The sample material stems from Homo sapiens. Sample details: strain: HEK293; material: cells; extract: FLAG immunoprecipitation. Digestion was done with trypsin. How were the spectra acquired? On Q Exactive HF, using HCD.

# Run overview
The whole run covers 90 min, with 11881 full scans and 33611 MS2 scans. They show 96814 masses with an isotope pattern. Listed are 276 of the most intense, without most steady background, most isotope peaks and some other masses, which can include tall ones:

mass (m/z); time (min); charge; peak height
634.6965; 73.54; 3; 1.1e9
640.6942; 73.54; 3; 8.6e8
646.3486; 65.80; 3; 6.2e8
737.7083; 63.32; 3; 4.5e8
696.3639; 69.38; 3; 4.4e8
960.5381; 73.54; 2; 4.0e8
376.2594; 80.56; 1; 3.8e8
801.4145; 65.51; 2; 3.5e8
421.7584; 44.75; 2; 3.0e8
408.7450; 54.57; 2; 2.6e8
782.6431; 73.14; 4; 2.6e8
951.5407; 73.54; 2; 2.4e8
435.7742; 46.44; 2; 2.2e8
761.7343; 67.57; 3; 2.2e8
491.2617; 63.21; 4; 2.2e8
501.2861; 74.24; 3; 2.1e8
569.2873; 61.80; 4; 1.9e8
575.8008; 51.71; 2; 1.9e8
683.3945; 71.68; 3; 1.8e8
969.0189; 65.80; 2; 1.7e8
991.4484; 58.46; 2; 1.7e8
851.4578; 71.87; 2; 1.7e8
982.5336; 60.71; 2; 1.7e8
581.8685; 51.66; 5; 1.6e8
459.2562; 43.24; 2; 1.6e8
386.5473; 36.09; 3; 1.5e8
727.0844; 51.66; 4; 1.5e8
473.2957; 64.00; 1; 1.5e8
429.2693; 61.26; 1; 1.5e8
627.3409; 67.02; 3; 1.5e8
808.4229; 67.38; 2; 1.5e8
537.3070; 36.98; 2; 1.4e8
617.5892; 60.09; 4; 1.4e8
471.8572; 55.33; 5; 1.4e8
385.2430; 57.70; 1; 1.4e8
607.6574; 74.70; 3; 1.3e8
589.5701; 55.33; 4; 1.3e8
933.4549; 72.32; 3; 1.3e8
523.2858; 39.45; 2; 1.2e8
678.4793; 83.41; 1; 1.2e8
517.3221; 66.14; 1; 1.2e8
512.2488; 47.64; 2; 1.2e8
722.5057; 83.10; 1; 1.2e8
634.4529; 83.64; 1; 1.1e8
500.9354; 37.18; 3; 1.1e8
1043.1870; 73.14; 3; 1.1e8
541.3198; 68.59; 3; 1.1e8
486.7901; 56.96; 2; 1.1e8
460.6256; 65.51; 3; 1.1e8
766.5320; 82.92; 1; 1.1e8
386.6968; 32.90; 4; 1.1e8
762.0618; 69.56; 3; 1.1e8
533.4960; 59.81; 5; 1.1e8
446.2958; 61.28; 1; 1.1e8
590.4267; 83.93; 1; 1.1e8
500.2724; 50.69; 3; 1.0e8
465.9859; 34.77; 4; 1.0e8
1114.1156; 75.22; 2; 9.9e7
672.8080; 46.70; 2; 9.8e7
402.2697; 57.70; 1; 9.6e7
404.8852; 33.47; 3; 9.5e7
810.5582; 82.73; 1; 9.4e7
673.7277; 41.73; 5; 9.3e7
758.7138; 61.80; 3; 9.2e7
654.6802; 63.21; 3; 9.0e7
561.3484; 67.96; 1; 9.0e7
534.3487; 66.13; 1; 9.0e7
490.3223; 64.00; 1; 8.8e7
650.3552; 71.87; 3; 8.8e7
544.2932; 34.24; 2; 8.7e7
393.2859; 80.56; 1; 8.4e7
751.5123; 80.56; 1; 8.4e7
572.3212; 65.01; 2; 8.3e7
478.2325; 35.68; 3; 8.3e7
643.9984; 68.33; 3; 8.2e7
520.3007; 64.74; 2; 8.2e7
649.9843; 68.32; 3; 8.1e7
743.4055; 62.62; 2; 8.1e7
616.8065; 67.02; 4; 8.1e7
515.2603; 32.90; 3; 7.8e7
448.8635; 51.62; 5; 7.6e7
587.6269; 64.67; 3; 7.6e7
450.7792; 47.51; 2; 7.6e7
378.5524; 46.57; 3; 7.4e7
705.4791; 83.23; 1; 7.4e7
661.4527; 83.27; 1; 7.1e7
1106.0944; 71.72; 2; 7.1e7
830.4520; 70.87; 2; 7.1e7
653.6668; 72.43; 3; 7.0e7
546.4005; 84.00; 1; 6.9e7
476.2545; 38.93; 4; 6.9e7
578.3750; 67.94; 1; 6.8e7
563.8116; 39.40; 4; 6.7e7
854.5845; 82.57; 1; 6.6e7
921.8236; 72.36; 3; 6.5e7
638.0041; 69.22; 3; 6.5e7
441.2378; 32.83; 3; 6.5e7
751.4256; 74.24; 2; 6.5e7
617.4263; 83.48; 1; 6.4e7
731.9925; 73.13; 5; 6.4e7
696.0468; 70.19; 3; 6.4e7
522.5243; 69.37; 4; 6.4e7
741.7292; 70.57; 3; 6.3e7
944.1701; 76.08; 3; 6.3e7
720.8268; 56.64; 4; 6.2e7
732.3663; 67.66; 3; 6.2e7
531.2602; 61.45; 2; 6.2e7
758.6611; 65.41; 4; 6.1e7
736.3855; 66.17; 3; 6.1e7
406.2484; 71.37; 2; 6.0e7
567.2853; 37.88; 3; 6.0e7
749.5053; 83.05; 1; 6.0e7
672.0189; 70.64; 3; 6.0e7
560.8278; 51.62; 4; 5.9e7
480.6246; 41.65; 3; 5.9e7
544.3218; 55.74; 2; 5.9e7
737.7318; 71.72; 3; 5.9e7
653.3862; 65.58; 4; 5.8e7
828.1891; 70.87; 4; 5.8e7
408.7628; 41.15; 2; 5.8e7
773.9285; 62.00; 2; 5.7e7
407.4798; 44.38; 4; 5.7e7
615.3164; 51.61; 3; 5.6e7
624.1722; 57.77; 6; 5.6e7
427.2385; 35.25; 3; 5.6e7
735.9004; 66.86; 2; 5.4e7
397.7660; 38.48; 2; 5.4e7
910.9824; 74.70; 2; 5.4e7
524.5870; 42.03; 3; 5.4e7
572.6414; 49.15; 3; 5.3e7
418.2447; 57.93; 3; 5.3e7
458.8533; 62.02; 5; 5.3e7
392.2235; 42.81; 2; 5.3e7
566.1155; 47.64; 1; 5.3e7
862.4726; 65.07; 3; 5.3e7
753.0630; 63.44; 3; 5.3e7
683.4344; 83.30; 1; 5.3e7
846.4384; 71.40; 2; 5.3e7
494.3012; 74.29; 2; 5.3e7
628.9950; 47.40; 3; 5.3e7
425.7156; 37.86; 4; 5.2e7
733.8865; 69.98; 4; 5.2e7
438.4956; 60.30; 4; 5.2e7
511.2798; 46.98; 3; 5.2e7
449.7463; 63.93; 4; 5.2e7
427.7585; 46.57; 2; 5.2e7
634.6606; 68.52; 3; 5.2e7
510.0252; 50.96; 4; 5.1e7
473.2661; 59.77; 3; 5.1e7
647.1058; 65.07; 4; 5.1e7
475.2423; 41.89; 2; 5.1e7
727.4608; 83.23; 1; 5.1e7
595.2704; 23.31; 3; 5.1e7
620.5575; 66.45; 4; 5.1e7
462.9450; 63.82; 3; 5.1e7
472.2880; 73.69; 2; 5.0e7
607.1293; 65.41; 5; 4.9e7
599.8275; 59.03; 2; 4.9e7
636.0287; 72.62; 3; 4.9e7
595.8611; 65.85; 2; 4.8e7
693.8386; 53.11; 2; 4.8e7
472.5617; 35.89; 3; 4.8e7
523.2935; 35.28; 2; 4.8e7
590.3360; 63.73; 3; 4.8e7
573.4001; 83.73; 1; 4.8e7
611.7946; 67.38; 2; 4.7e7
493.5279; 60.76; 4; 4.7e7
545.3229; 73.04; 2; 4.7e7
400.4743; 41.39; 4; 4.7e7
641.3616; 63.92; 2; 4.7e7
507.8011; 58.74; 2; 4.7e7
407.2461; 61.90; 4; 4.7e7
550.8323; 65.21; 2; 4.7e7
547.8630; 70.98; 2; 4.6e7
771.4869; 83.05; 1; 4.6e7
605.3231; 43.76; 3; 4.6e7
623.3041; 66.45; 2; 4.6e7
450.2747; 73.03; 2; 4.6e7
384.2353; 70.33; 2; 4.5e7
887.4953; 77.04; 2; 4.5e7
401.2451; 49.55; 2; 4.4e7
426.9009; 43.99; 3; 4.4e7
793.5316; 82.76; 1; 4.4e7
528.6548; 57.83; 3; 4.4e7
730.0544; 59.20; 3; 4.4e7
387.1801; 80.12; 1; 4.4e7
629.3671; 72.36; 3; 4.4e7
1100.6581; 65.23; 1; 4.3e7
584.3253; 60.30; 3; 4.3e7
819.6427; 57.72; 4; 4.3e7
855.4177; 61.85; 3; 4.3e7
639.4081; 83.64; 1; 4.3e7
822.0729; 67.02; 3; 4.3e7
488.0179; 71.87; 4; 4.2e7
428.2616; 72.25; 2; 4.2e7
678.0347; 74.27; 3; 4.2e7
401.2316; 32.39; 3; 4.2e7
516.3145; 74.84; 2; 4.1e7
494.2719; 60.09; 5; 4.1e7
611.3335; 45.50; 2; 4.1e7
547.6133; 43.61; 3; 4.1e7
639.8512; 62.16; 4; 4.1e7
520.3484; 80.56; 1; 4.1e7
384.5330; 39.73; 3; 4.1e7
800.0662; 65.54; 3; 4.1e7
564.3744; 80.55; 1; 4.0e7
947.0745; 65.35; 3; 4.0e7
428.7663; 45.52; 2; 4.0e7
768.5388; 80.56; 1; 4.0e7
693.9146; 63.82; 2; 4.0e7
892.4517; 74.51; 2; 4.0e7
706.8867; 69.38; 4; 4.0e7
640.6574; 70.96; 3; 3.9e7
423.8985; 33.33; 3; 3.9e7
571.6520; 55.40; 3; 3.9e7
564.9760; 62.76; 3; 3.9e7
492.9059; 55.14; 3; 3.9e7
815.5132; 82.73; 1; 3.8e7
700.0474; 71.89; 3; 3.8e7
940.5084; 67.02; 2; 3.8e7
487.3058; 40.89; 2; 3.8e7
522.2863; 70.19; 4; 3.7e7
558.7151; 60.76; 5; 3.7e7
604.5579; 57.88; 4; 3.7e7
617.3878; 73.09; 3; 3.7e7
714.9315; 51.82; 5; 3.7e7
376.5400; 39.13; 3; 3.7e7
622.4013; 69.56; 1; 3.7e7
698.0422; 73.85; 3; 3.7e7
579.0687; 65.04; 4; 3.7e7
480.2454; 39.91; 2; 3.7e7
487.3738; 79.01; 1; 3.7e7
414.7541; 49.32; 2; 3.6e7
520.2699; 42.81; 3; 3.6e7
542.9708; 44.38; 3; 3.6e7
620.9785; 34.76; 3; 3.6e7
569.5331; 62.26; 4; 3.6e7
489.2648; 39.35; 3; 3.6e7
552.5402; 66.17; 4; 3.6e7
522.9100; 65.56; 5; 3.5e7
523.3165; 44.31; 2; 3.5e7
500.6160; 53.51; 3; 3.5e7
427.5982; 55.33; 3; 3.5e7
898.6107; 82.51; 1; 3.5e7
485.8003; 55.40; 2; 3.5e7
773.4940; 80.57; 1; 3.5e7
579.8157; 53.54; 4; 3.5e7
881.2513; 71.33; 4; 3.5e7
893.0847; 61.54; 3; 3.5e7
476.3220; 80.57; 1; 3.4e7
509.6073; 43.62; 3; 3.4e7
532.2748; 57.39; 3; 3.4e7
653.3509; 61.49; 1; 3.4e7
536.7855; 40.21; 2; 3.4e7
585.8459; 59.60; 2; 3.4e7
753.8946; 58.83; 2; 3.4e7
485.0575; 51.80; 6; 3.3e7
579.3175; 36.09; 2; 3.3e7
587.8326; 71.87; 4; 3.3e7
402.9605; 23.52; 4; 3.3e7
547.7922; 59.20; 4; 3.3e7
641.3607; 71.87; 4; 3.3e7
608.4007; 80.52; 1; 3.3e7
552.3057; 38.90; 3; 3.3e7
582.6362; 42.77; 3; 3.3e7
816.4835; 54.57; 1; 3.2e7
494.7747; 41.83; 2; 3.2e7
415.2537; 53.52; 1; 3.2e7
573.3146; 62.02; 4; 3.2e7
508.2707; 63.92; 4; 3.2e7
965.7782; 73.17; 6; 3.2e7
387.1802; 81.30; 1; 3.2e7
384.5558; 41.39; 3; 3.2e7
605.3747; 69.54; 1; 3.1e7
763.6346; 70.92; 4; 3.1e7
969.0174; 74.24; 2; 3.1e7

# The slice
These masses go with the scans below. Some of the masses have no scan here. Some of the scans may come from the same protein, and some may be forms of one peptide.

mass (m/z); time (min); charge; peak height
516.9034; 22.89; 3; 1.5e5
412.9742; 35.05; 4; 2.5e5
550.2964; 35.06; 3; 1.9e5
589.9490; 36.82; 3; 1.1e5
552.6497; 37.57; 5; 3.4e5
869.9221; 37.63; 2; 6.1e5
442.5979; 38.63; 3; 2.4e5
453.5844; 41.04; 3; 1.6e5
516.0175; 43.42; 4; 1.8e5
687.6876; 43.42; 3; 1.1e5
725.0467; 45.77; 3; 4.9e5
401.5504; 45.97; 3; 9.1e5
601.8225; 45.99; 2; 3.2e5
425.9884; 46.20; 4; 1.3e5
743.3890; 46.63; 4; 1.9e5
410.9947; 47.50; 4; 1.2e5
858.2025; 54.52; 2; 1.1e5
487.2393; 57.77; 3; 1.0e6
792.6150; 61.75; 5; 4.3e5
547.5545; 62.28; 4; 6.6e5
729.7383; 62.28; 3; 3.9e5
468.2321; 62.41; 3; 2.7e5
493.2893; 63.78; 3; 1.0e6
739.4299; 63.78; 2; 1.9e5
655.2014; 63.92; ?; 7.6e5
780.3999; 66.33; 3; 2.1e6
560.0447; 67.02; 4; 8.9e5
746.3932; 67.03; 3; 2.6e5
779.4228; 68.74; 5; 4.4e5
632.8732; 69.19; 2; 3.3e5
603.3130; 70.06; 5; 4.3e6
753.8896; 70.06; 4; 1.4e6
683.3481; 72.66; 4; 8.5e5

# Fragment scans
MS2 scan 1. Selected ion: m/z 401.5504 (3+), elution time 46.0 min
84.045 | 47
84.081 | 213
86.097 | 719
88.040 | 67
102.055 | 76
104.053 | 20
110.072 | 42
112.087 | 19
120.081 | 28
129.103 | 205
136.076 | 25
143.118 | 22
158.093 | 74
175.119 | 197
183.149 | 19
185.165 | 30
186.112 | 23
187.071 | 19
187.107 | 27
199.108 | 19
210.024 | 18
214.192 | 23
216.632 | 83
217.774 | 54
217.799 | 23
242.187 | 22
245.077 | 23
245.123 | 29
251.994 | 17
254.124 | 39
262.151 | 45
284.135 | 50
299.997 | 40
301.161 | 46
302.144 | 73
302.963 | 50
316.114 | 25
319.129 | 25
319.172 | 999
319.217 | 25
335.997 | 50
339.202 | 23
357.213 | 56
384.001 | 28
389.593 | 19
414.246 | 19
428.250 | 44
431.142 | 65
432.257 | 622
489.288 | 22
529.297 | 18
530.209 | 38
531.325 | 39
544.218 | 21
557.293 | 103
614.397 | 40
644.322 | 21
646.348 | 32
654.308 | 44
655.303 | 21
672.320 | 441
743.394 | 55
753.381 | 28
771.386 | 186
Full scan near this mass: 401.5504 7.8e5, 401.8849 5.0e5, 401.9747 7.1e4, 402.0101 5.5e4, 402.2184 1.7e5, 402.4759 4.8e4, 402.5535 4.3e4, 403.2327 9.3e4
Proposed peptide: KLDAEDVIGSR
Confidence in the match: firm, 99%
Ions assigned:
imm E-H2O 84.05
imm K-NH3 84.08
imm L/I 86.10
imm D 88.04
imm E 102.06
imm R-NH3 112.09
y1-NH3 158.09
y1 175.12
int(DA) 187.07
a2 214.19
y4^2 216.63
b2 242.19
int(ED) 245.08
y2-NH3 245.12
y2 262.15
y3-H2O 301.16
y3-NH3 302.14
int(DAE) 316.11
y3 319.17
b3-H2O 339.20
b3 357.21
y4-H2O 414.25
b4 428.25
int(DAED) 431.14
y4 432.26
a5 529.30
y5 531.33
b5 557.29
a6 644.32
y6 646.35
b6-H2O 654.31
b6 672.32
a7 743.39
b7-H2O 753.38
b7 771.39

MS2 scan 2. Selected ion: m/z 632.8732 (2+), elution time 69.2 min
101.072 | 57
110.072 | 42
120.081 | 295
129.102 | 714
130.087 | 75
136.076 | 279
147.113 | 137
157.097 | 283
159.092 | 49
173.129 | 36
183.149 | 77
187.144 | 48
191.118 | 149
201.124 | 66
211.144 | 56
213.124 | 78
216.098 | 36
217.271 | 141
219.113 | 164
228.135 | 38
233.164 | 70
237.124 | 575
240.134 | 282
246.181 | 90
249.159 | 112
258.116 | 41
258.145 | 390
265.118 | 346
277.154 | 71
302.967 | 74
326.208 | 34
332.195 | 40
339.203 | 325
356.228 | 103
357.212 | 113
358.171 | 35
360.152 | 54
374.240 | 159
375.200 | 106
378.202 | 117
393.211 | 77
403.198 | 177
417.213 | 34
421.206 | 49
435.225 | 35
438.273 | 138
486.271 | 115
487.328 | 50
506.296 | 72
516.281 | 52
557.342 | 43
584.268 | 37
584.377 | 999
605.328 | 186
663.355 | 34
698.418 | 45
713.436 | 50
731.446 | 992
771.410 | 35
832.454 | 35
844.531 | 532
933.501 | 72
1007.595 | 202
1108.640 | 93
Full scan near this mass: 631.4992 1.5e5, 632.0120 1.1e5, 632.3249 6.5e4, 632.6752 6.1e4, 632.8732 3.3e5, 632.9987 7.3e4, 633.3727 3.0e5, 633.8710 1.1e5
Proposed peptide: GVTYLFPIQVK
Confidence in the match: good, 90%
Ions assigned:
imm Q 101.07
imm F 120.08
a2 129.10
y1-NH3 130.09
imm Y 136.08
y1 147.11
b2 157.10
int(VT-CO) 173.13
int(PI-CO) 183.15
int(VT) 201.12
int(PI) 211.14
int(QV) 228.14
int(TY-CO) 237.12
b3-H2O 240.13
y2 246.18
int(YL-CO) 249.16
b3 258.15
int(TY) 265.12
int(YL) 277.15
int(PIQ) 339.20
y3-H2O 356.23
y3-NH3 357.21
y3 374.24
int(TYL) 378.20
a4 393.21
b4-H2O 403.20
b4 421.21
int(PIQV) 438.27
int(FPIQ) 486.27
y4 487.33
b5-H2O 516.28
y5 584.38
b6-H2O 663.36
y6 731.45
y7 844.53
y8 1007.60
y9 1108.64

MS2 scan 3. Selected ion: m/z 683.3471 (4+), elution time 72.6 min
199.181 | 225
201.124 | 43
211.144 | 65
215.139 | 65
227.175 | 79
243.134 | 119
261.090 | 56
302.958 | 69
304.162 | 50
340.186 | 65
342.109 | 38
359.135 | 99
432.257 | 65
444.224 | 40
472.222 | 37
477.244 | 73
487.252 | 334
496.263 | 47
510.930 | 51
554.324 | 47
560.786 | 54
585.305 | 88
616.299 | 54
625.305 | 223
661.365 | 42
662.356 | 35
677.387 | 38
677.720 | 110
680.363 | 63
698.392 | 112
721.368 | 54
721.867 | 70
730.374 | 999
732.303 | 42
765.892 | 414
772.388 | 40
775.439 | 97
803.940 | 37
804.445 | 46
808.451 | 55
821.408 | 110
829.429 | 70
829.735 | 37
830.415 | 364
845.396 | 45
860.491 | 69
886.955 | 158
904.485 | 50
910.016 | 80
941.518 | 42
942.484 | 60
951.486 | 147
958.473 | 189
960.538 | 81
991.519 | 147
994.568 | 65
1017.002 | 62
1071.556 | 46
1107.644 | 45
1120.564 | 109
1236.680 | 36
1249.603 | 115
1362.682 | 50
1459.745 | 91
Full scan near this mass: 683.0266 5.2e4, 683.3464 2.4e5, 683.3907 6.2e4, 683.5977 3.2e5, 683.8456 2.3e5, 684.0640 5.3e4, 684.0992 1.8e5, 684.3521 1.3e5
Proposed peptide: LLWGDIMELEAPLEESESQKKER
Confidence in the match: firm, 99%
Ions assigned:
a2 199.18
int(PL) 211.14
int(EL-CO) 215.14
b2 227.18
int(EL) 243.13
int(ME) 261.09
y2 304.16
int(PLE) 340.19
int(WGD) 359.14
y3 432.26
int(LWGD) 472.22
y12^3 487.25
y8^2 496.26
y13^3 510.93
y9^2 560.79
b5 585.31
y10-H2O^2 616.30
y10^2 625.31
b6 698.39
y12-H2O^2 721.37
y12-NH3^2 721.87
y12^2 730.37
y13^2 765.89
y6 775.44
y14-H2O^2 821.41
b7 829.43
y14^2 830.42
y15^2 886.96
y7 904.49
y16^2 951.49
b8 958.47
y8 991.52
y17^2 1017.00
b9 1071.56
y9 1120.56
y10 1249.60
y11 1362.68
y12 1459.75

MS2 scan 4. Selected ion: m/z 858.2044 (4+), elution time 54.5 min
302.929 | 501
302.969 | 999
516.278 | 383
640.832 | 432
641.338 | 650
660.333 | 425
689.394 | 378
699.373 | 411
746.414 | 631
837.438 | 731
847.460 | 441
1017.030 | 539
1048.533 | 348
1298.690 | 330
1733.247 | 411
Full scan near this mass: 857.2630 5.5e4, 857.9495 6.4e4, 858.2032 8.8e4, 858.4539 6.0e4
Proposed peptide: AGLGTGGQKVN(+0.98)GASVVMVQPSKTATGPSTGGGTVISR isolated at M+1
Confidence in the match: tentative, 45%
Next best: AGLGTGGQKVNGASVVMVQPSKTATGPSTGGGTVISR isolated at M+2 (speculative, 10%)
Ions assigned, assuming the first:
y11^2 516.28
b15-H2O^2 640.83
b15-H2O^2 M+1 641.34
y7 689.39
b16^2 699.37
y8 746.41
y18^2 837.44
y9 847.46

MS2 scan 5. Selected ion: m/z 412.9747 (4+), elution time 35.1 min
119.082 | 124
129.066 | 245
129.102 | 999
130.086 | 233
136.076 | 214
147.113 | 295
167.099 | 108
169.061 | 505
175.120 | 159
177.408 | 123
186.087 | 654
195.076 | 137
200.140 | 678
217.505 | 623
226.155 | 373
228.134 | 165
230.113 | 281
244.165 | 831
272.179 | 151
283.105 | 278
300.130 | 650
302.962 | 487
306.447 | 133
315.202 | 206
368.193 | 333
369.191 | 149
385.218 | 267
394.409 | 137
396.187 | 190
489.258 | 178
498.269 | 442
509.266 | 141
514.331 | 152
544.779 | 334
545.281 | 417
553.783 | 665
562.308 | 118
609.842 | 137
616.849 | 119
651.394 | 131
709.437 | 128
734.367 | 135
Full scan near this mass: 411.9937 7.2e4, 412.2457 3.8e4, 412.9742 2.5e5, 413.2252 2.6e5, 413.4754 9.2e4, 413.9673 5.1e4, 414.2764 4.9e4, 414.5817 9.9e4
Proposed peptide: GQNLLQTQDHAKAPK
Confidence in the match: firm, 99%
Ions assigned:
y1-H2O 129.10
y1-NH3 130.09
y1 147.11
b2-NH3 169.06
b2 186.09
int(AK) 200.14
y2-H2O 226.16
int(NL) 228.13
int(QT) 230.11
y2 244.17
b3-NH3 283.11
b3 300.13
y3 315.20
b4-NH3 396.19
y9-H2O^2 489.26
y9^2 498.27
b5-NH3 509.27
y5 514.33
y10-NH3^2 553.78
y6 651.39

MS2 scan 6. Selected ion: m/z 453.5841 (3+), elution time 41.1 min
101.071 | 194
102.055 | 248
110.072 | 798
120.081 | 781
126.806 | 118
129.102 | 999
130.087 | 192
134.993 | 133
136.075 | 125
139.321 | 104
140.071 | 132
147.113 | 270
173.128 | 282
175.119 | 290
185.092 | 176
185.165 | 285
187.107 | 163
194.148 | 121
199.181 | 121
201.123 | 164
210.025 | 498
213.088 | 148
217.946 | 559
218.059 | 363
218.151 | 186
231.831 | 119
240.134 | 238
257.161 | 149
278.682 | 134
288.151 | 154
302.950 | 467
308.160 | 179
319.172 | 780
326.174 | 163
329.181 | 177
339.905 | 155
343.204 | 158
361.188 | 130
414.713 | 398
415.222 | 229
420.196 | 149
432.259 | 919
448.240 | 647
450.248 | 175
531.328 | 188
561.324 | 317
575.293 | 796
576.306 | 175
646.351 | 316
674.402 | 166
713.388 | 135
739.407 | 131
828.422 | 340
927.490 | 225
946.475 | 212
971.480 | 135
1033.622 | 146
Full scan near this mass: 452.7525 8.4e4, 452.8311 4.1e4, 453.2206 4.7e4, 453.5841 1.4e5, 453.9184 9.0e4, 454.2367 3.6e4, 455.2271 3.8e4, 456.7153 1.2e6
Relative to scan 1, this peptide measures about 156.10 Da heavier. Recurring here: that scan's y1, y3, y4, y5 and y6. Shifted by that mass: that scan's b5 to 713.39 (b6 here), b6 to 828.42 (b7 here), b7 to 927.49 (b8 here).
Proposed peptide: RKLDAEDVIGSR
Confidence in the match: firm, 99%
Ions assigned:
imm E 102.06
y1 175.12
b4^2 257.16
y3 319.17
b7^2 414.71
y4 432.26
y5 531.33
y6 646.35
b6 713.39
b7 828.42
b8 927.49

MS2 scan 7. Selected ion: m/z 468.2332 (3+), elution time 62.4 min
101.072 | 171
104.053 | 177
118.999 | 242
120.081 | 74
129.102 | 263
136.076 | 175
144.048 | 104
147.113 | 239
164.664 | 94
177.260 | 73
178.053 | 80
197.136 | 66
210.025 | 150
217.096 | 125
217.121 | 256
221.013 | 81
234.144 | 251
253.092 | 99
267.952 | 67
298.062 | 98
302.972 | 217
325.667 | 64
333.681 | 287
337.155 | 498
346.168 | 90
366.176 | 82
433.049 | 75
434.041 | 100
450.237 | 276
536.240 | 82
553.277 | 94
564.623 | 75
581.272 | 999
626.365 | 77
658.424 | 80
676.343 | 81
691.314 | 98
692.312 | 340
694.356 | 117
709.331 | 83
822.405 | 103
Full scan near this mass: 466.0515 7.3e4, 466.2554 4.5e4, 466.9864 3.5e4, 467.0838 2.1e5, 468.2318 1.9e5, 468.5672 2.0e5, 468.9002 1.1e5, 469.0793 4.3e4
Proposed peptide: SQHDILQMICSK
Confidence in the match: firm, 99%
Ions assigned:
imm Q 101.07
imm M 104.05
y1-H2O 129.10
y1 147.11
y2-NH3 217.12
y2 234.14
int(HD) 253.09
y3 337.16
y6-H2O^2 346.17
int(HDI) 366.18
y4 450.24
a5 553.28
b5 581.27
b6-H2O 676.34
y6-H2O 691.31
y6-NH3 692.31
b6 694.36
y6 709.33
b7 822.41

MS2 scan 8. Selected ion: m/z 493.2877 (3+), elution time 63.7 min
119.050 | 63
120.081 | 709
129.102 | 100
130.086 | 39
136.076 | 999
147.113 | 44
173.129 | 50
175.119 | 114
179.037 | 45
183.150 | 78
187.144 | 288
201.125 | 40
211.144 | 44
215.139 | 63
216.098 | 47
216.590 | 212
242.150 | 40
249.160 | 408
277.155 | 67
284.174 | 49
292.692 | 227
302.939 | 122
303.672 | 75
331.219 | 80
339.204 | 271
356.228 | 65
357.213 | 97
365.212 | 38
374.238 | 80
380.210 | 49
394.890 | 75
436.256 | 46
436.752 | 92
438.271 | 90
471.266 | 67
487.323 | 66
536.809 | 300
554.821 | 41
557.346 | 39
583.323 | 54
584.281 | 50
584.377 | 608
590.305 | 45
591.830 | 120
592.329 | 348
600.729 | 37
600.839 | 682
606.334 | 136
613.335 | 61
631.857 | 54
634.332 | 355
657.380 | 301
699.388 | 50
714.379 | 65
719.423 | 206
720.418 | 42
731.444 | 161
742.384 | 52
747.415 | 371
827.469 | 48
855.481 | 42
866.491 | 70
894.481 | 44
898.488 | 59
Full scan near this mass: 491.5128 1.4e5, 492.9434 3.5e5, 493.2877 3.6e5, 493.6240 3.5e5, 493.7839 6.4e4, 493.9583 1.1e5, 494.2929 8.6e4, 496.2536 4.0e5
Against scan 2, the neutral mass is about 213.11 Da heavier. Recurring here: that scan's y1, y3, y4, y5 and y6. Shifted by that mass: that scan's b3 to 471.27 (b5 here).
Proposed peptide: GRGVTYLFPIQVK
Confidence in the match: firm, 99%
Ions assigned:
imm F 120.08
y1-H2O 129.10
y1-NH3 130.09
imm Y 136.08
y1 147.11
int(VT-CO) 173.13
int(PI-CO) 183.15
int(VT) 201.13
int(PI) 211.14
int(IQ) 242.15
int(YL-CO) 249.16
int(YL) 277.16
y5-NH3^2 284.17
y5^2 292.69
int(PIQ) 339.20
y3-H2O 356.23
y3-NH3 357.21
y3 374.24
int(PIQV) 438.27
b5 471.27
y4 487.32
y9^2 554.82
y5 584.38
a6 606.33
b6 634.33
b12-H2O^2 657.38
a7 719.42
y6 731.44
b7 747.42
a8 866.49
b8 894.48

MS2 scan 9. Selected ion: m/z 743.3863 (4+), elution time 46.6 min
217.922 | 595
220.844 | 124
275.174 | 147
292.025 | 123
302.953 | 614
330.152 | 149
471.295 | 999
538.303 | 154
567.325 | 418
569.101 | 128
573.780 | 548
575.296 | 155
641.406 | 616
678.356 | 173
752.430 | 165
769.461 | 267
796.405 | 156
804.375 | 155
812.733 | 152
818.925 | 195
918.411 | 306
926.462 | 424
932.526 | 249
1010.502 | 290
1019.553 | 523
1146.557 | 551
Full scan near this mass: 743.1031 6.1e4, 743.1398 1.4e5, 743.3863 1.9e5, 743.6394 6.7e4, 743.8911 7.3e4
Proposed peptide: IDGPTGQKTKEAQPGQSQVSYQGLPVQK isolated at M+1
Confidence in the match: fair, 75%
Next best: IDGPTGQKTKEAQPGQSQ(+0.98)VSYQGLPVQK (speculative, 5%)
Ions assigned, assuming the first:
y2 275.17
y4 471.30
b17^3 575.30
y6 641.41
y7-NH3 752.43
y7 769.46
b16^2 818.93
b18^2 926.46
y8 932.53
y9 1019.55

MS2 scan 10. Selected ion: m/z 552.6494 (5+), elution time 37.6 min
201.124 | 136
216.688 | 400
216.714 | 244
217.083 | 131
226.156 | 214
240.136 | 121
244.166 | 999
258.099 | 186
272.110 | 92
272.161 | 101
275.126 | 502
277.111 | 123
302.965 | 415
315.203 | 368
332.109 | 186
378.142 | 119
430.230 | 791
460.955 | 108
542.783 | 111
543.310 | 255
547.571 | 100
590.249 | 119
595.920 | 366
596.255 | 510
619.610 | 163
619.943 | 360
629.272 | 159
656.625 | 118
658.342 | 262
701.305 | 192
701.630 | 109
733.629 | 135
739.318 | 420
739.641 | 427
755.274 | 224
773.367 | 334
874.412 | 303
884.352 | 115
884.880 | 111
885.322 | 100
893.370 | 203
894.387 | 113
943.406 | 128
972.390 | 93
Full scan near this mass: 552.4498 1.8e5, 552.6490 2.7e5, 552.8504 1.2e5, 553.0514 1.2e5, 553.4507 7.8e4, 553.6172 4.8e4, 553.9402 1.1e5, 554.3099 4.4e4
Proposed peptide: HHYDSDEKSETRENGVTDDLDAPK isolated at M+1
Confidence in the match: fair, 75%
Next best: HHYDSDEKSETREN(+0.98)GVTDDLDAPK (speculative, 15%)
Ions assigned, assuming the first:
int(VT) 201.12
int(SE) 217.08
y2-H2O 226.16
y2 244.17
y5^2 272.16
b2 275.13
b4^2 277.11
y3 315.20
int(SDE) 332.11
b6^2 378.14
y4 430.23
y5 543.31
b15^3 595.92
b15^3 M+1 596.26
y6 658.34
b6 755.27
y7 773.37
y8 874.41
b15^2 893.37

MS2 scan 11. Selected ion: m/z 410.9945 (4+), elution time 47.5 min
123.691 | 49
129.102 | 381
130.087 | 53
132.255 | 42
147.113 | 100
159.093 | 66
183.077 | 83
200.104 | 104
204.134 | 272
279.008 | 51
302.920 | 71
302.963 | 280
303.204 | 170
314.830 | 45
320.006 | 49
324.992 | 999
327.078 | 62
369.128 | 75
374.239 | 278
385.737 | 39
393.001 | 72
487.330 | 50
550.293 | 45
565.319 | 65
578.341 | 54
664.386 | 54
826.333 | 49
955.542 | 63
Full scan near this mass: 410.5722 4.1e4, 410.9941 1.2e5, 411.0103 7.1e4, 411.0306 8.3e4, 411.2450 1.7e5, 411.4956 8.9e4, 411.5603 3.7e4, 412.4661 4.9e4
Proposed peptide: AQKVEVKEELLAVGK
Confidence in the match: good, 90%
Ions assigned:
y1-H2O 129.10
y1-NH3 130.09
y1 147.11
b2-NH3 183.08
b2 200.10
y2 204.13
y3 303.20
y4 374.24
y5 487.33

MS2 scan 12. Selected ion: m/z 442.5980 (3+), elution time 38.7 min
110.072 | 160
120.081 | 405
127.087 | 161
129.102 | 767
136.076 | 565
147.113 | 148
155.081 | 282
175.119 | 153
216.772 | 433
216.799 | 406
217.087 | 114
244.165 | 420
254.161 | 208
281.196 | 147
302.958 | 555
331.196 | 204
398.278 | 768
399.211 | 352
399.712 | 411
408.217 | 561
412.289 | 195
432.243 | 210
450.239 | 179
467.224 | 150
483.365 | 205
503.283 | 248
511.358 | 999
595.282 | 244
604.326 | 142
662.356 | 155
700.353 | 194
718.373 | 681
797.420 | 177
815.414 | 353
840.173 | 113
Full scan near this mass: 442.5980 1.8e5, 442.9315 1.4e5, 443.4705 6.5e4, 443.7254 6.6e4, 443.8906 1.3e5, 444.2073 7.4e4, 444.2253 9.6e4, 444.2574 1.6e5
Proposed peptide: KAVVLPGGTATSPK
Confidence in the match: firm, 99%
Ions assigned:
int(PG-CO) 127.09
y1-H2O 129.10
y1 147.11
int(PG) 155.08
y2 244.17
b3-H2O 281.20
y3 331.20
b4 398.28
y9-H2O^2 399.21
y9^2 408.22
y4 432.24
a5 483.37
y5 503.28
b5 511.36
y6 604.33
y8-H2O 700.35
y8 718.37
y9-H2O 797.42
y9 815.41

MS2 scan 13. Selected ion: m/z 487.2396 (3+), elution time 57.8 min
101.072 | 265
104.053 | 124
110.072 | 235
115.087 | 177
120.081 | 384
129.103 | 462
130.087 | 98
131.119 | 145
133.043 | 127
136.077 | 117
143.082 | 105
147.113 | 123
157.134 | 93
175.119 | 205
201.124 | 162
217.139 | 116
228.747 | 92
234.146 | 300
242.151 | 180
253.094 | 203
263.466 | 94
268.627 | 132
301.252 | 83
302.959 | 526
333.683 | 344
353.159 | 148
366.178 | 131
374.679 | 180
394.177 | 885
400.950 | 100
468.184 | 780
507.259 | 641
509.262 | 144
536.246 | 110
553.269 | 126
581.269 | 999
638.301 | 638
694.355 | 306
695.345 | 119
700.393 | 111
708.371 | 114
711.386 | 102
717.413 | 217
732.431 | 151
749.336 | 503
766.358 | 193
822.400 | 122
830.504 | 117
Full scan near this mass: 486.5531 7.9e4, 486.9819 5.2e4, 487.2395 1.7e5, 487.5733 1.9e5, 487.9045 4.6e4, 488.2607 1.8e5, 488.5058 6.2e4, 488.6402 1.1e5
Against scan 7, the neutral mass is about 57.02 Da heavier. Shared peaks include that scan's b5, b6, b7, y1 and y2. Moved by the same mass: that scan's y3 to 394.18, y4 to 507.26, y6 to 766.36.
Proposed peptide: SQHDILQMIC(+57.02)SK
Confidence in the match: firm, 99%
Ions assigned:
imm Q 101.07
imm M 104.05
imm H 110.07
y1-H2O 129.10
y1-NH3 130.09
imm C(cam) 133.04
y1 147.11
y2 234.15
int(LQ) 242.15
int(HD) 253.09
b3 353.16
int(HDI) 366.18
y6-H2O^2 374.68
y3 394.18
b4 468.18
y4 507.26
b5 581.27
y5 638.30
b6 694.36
y6-NH3 749.34
y6 766.36
b7 822.40

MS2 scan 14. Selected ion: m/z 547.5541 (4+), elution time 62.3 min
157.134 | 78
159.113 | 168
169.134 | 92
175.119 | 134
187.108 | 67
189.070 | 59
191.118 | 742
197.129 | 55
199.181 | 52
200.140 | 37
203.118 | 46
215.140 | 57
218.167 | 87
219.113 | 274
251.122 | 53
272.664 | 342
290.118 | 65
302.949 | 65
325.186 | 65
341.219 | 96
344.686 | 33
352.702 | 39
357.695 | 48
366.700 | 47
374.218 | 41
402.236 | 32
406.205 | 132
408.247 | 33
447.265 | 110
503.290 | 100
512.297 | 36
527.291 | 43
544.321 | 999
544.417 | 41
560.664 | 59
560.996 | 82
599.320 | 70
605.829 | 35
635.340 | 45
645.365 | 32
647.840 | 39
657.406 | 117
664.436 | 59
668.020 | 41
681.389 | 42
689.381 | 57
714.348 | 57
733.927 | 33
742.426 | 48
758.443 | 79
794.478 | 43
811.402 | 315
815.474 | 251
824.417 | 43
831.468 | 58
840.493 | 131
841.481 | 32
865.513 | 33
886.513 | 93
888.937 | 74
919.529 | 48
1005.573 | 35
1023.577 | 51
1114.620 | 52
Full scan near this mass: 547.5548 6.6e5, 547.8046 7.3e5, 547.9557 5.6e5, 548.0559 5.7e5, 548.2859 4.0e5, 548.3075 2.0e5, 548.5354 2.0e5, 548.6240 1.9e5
Proposed peptide: AFMGTPVQKLDLAGTLPGSKR
Confidence in the match: firm, 99%
Ions assigned:
int(PV-CO) 169.13
y1 175.12
int(MG) 189.07
a2 191.12
int(PV) 197.13
int(TL) 215.14
b2 219.11
y5^2 272.66
int(MGT) 290.12
int(PVQ) 325.19
y4 447.27
y5-NH3 527.29
y5 544.32
y16^3 560.66
y16^3 M+1 561.00
y6 657.41
int(PVQKLD) 681.39
y14-NH3^2 733.93
y14^2 742.43
y8 815.47
y16^2 840.49
y9 886.51
y18^2 919.53
y11 1114.62
Further peaks fit a co-eluting peptide: YEKLTPVPDSFFAK, charge 3, m/z 547.96; its peaks: y5 599.32, b5 635.34, y6 714.35, y7 811.40

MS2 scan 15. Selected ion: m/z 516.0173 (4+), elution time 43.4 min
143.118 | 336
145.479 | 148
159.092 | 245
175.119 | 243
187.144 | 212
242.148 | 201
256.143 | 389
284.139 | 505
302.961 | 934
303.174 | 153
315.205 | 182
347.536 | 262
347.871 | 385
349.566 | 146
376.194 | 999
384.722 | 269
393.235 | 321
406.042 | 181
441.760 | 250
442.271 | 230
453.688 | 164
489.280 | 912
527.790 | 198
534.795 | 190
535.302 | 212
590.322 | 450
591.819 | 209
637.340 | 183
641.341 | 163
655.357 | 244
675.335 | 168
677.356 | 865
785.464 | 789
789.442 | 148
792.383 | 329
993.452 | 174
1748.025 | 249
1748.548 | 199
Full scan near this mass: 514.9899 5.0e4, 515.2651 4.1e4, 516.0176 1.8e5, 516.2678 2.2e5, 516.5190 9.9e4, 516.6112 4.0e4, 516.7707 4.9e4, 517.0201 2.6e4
Proposed peptide: RKTGTLQPWNSDSTLNSR
Confidence in the match: firm, 99%
Ions assigned:
imm W 159.09
y1 175.12
int(LQ) 242.15
int(PW-CO) 256.14
int(PW) 284.14
y3 376.19
b7-NH3^2 384.72
b7^2 393.24
b8^2 441.76
y4 489.28
b9^2 534.80
b9^2 M+1 535.30
y5 590.32
b10^2 591.82
y6 677.36
b7 785.46
y7 792.38
y9 993.45

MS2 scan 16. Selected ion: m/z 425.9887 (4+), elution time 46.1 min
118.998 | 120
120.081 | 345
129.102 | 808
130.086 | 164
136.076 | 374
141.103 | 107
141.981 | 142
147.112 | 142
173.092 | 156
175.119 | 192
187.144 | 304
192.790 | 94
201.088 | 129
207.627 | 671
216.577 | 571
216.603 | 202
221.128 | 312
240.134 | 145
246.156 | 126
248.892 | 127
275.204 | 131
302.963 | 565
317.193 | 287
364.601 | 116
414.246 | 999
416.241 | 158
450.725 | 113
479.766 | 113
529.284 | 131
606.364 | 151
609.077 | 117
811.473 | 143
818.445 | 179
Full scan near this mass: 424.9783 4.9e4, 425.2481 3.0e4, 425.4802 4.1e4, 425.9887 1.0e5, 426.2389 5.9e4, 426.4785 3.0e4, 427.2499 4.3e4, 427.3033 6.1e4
Proposed peptide: TFKESPKQILDPAAR
Confidence in the match: good, 90%
Ions assigned:
imm F 120.08
y1 175.12
y4^2 207.63
a2 221.13
int(PAA) 240.13
y2 246.16
y3 317.19
y4 414.25
b7 818.45

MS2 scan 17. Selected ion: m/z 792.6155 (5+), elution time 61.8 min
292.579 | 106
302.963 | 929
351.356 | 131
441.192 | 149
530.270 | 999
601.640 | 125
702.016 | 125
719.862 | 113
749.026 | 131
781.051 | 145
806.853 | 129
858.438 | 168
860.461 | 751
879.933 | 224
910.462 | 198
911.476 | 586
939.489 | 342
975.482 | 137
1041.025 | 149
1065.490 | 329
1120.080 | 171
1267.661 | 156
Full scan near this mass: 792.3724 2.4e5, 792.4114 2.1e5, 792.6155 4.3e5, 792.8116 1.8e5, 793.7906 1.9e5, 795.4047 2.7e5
Proposed peptide: AMHTPKPAVGEEKDINTFLGTPVQKLDQPGNLPGSNR isolated at M+2
Confidence in the match: tentative, 55%
Ions assigned:
b4 441.19
y5 530.27
y16^2 860.46
b17^2 910.46
y9 911.48
y18^2 939.49
b18-NH3^2 975.48
y21^2 1120.08
y12 1267.66

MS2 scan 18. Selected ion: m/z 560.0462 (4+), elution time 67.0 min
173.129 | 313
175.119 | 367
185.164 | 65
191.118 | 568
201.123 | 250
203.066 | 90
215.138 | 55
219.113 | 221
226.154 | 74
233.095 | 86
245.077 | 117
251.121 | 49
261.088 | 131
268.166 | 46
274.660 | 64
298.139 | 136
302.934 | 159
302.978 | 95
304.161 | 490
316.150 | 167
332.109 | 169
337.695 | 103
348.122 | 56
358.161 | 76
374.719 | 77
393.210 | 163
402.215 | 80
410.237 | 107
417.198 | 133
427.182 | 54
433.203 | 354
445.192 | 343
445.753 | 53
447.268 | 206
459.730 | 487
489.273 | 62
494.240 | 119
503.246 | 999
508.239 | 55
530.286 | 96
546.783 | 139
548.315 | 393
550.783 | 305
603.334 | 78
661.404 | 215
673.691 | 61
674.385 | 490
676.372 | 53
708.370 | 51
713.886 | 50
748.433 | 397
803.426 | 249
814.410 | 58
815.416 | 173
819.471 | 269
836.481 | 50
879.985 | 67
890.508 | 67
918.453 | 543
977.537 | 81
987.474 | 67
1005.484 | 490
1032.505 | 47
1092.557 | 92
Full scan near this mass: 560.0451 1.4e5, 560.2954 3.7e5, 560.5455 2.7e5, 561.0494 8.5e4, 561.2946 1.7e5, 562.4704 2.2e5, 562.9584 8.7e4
Proposed peptide: AFMESPKQILDSAASLTGSKR
Confidence in the match: firm, 99%
Ions assigned:
y1 175.12
a2 191.12
b2 219.11
y5^2 274.66
int(LDS-H2O) 298.14
int(LDS) 316.15
int(MES) 348.12
y7^2 374.72
y8^2 410.24
y9^2 445.75
y4 447.27
y10^2 489.27
y11^2 546.78
y5 548.32
y12^2 603.33
y6 661.40
y19^3 673.69
y7 748.43
y8 819.47
y16^2 836.48
y17^2 879.99
y9 890.51
y10 977.54
b9 1032.51
y11 1092.56

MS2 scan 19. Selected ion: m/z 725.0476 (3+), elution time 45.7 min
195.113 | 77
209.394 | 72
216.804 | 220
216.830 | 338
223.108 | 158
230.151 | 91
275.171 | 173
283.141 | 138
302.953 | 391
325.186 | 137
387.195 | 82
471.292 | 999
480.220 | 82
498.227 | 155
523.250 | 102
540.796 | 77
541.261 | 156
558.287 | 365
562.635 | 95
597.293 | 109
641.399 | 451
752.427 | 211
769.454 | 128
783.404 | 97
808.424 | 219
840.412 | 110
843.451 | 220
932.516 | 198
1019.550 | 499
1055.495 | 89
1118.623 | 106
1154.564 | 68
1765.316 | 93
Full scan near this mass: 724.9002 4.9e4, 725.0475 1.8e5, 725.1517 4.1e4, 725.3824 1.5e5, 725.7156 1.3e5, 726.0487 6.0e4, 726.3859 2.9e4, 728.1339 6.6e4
Proposed peptide: TKEAQPGQSQVSYQGLPVQK
Confidence in the match: firm, 99%
Ions assigned:
b2 230.15
y2 275.17
int(QPG) 283.14
int(PVQ) 325.19
y4 471.29
int(PGQSQ) 498.23
b5-NH3 541.26
b5 558.29
y6 641.40
y7-NH3 752.43
y7 769.45
y15^2 808.42
b8 840.41
y8 932.52
y9 1019.55
b10 1055.50
y10 1118.62
b11 1154.56

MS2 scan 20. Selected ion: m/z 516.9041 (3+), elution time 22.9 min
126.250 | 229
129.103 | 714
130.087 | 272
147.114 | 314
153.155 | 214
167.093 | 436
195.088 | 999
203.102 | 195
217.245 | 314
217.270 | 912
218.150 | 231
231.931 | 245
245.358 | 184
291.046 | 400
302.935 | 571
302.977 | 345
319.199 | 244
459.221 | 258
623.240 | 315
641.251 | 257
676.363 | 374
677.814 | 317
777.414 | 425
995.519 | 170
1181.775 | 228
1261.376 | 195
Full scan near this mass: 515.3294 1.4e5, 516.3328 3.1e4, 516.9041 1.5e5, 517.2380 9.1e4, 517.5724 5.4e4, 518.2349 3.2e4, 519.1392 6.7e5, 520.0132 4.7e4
Proposed peptide: GHTEESMTNDKTAK
Confidence in the match: firm, 99%
Ions assigned:
y1-H2O 129.10
y1-NH3 130.09
y1 147.11
a2 167.09
b2 195.09
y2 218.15
y3 319.20
int(TNDK) 459.22
b6-H2O 623.24
b6 641.25
y6 676.36
y12^2 677.81
y7 777.41

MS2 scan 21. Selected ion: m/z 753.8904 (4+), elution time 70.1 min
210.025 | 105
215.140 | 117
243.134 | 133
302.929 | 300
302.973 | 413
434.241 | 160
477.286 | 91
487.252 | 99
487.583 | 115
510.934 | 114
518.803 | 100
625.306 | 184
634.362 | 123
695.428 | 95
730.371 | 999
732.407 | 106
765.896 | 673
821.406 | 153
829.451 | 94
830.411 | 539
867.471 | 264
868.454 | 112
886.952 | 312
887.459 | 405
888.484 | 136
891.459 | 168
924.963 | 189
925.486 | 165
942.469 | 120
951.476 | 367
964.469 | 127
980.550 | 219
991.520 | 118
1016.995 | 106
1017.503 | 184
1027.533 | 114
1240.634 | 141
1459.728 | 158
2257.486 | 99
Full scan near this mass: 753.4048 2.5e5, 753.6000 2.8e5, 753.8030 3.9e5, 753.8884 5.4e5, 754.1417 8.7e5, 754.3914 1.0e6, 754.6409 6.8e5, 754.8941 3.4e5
Compared with scan 3, this peptide measures about 282.17 Da heavier. The peaks in common include that scan's y12^2, y12^3, y13^2, y13^3, y14^2, y15^2, y16^2 and y17^2. Moved by the same mass: scan 3's b5 to 867.47 (b8 here), b6 to 980.55 (b9 here), b8 to 1240.63 (b11 here).
Proposed peptide: PGKLLWGDIMELEAPLEESESQKKER
Confidence in the match: good, 90%
Ions assigned:
int(EL-CO) 215.14
int(EL) 243.13
b8^2 434.24
y12^3 487.25
y12^3 M+1 487.58
y13^3 510.93
y10^2 625.31
b6 695.43
y12^2 730.37
y13^2 765.90
y14-H2O^2 821.41
y14^2 830.41
b8 867.47
y15^2 886.95
y7-NH3 887.46
y16-H2O^2 942.47
y16^2 951.48
b9 980.55
y8 991.52
y17^2 1017.00
y17^2 M+1 1017.50
b11 1240.63
y12 1459.73

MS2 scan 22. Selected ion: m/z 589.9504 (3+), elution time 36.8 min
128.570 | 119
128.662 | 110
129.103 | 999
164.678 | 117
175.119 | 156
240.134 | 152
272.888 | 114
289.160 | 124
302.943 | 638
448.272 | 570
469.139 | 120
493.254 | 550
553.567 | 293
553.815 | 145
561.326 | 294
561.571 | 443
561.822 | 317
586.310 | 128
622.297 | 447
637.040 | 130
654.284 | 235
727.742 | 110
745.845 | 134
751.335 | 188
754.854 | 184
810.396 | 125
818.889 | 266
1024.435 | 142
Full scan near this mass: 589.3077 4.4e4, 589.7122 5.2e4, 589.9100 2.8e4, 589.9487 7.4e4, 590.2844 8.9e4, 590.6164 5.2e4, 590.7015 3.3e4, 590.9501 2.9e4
Proposed peptide: MKEKLNGDTEEGFNR
Confidence in the match: firm, 99%
Ions assigned:
y1 175.12
y2 289.16
y4 493.25
y5 622.30
y13-H2O^2 745.85
y6 751.34
y13^2 754.85
y14-NH3^2 810.40
y14^2 818.89
y9 1024.44

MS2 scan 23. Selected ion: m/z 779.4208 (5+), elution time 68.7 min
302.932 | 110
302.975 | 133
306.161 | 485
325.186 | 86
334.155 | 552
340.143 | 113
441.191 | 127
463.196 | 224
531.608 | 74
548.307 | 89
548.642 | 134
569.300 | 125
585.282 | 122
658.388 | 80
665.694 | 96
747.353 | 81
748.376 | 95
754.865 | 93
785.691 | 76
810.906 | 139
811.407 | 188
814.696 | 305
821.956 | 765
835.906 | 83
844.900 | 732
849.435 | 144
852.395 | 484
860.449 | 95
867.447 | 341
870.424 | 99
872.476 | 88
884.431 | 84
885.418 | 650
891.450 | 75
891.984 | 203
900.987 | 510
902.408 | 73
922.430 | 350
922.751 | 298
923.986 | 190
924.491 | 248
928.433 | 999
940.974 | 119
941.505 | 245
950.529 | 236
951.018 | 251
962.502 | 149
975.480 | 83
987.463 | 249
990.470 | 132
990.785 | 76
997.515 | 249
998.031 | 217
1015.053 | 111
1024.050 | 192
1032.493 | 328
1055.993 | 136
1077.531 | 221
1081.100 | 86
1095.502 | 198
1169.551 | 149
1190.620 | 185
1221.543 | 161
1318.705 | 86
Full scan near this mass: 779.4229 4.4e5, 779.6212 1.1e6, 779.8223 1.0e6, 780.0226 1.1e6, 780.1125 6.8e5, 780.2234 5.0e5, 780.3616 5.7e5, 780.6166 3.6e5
Proposed peptide: AMHTPKPSVGEEKDIIIFVGTPVQKLDLTENLTGSK
Confidence in the match: good, 90%
Ions assigned:
int(PVQ) 325.19
b3 340.14
b4 441.19
y15^3 548.31
y15^3 M+1 548.64
y7 748.38
b15^2 810.91
b15^2 M+1 811.41
y15^2 821.96
y8 849.44
b16^2 867.45
y16^2 872.48
y17-H2O^2 891.98
y17^2 900.99
b17^2 923.99
b17^2 M+1 924.49
y18-H2O^2 941.51
y18^2 950.53
y9 962.50
b18^2 997.52
y19-H2O^2 1015.05
y19^2 1024.05
y10 1077.53
y11 1190.62
y12 1318.71
Further peaks fit a co-eluting peptide: FWEVISDEHGIDPTGTYHGDSDLQLER, charge 4, m/z 779.86; its peaks: b2 334.16, b3 463.20, y5 658.39, y7 860.45, y9 1032.49, y10 1169.55

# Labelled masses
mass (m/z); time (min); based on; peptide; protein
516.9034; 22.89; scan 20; GHTEESMTNDKTAK; MKI67
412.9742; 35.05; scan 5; GQNLLQTQDHAKAPK; MKI67
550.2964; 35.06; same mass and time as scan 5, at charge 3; GQNLLQTQDHAKAPK; MKI67
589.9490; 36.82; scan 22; MKEKLNGDTEEGFNR; DDX50
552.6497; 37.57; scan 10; HHYDSDEKSETRENGVTDDLDAPK isolated at M+1 (uncertain); DDX50
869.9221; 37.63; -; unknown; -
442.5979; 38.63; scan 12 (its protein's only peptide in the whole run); KAVVLPGGTATSPK; ZNF687 (rests on one peptide)
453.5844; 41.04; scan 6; RKLDAEDVIGSR; MKI67
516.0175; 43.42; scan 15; RKTGTLQPWNSDSTLNSR; RACGAP1
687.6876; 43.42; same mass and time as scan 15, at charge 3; RKTGTLQPWNSDSTLNSR; RACGAP1
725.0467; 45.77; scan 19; TKEAQPGQSQVSYQGLPVQK; LTBP1
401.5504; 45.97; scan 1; KLDAEDVIGSR; MKI67
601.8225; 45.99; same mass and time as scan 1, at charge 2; KLDAEDVIGSR; MKI67
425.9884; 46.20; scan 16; TFKESPKQILDPAAR; MKI67
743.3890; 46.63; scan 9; IDGPTGQKTKEAQPGQSQVSYQGLPVQK isolated at M+1 (uncertain); LTBP1
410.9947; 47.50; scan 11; AQKVEVKEELLAVGK; MKI67
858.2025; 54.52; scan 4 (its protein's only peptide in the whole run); AGLGTGGQKVN(+0.98)GASVVMVQPSKTATGPSTGGGTVISR isolated at M+1 (only a guess); ZNF687, if the peptide is right (rests on one peptide)
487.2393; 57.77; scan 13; SQHDILQMIC(+57.02)SK; MKI67
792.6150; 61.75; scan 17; AMHTPKPAVGEEKDINTFLGTPVQKLDQPGNLPGSNR isolated at M+2 (uncertain); MKI67, if the peptide is right
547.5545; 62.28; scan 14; AFMGTPVQKLDLAGTLPGSKR; MKI67
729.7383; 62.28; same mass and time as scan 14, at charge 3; AFMGTPVQKLDLAGTLPGSKR; MKI67
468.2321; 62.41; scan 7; SQHDILQMICSK; MKI67
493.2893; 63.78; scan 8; GRGVTYLFPIQVK; DDX50
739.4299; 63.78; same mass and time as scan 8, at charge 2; GRGVTYLFPIQVK; DDX50
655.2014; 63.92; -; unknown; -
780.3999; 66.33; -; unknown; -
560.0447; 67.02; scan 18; AFMESPKQILDSAASLTGSKR; MKI67
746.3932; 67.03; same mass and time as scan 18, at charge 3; AFMESPKQILDSAASLTGSKR; MKI67
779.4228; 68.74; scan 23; AMHTPKPSVGEEKDIIIFVGTPVQKLDLTENLTGSK; MKI67
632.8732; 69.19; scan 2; GVTYLFPIQVK; DDX50
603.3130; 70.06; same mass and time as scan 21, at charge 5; PGKLLWGDIMELEAPLEESESQKKER; DDX50
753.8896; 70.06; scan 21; PGKLLWGDIMELEAPLEESESQKKER; DDX50
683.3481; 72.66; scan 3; LLWGDIMELEAPLEESESQKKER; DDX50

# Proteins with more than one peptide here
- Scans 1, 5, 6, 7, 11, 13, 14, 16, 18, 20 and 23: 10 peptides of Proliferation marker protein Ki-67 (MKI67, P46013). These scans cover residues 634-645, 982-996, 1067-1081, 1189-1209, 1295-1330, 1599-1612, 1675-1695, 2846-2860 and 2891-2902 of its 3256 residues. Scan 17 may belong here too.
- Scans 2, 3, 8, 10, 21 and 22: 6 peptides of ATP-dependent RNA helicase DDX50 (DDX50, Q9BQ39). These scans cover residues 2-27, 37-60, 66-80 and 154-166 of its 737 residues.
- Scans 9 and 19: 2 peptides of Latent-transforming growth factor beta-binding protein 1 (LTBP1, Q14766). These scans cover residues 503-530 of its 1721 residues.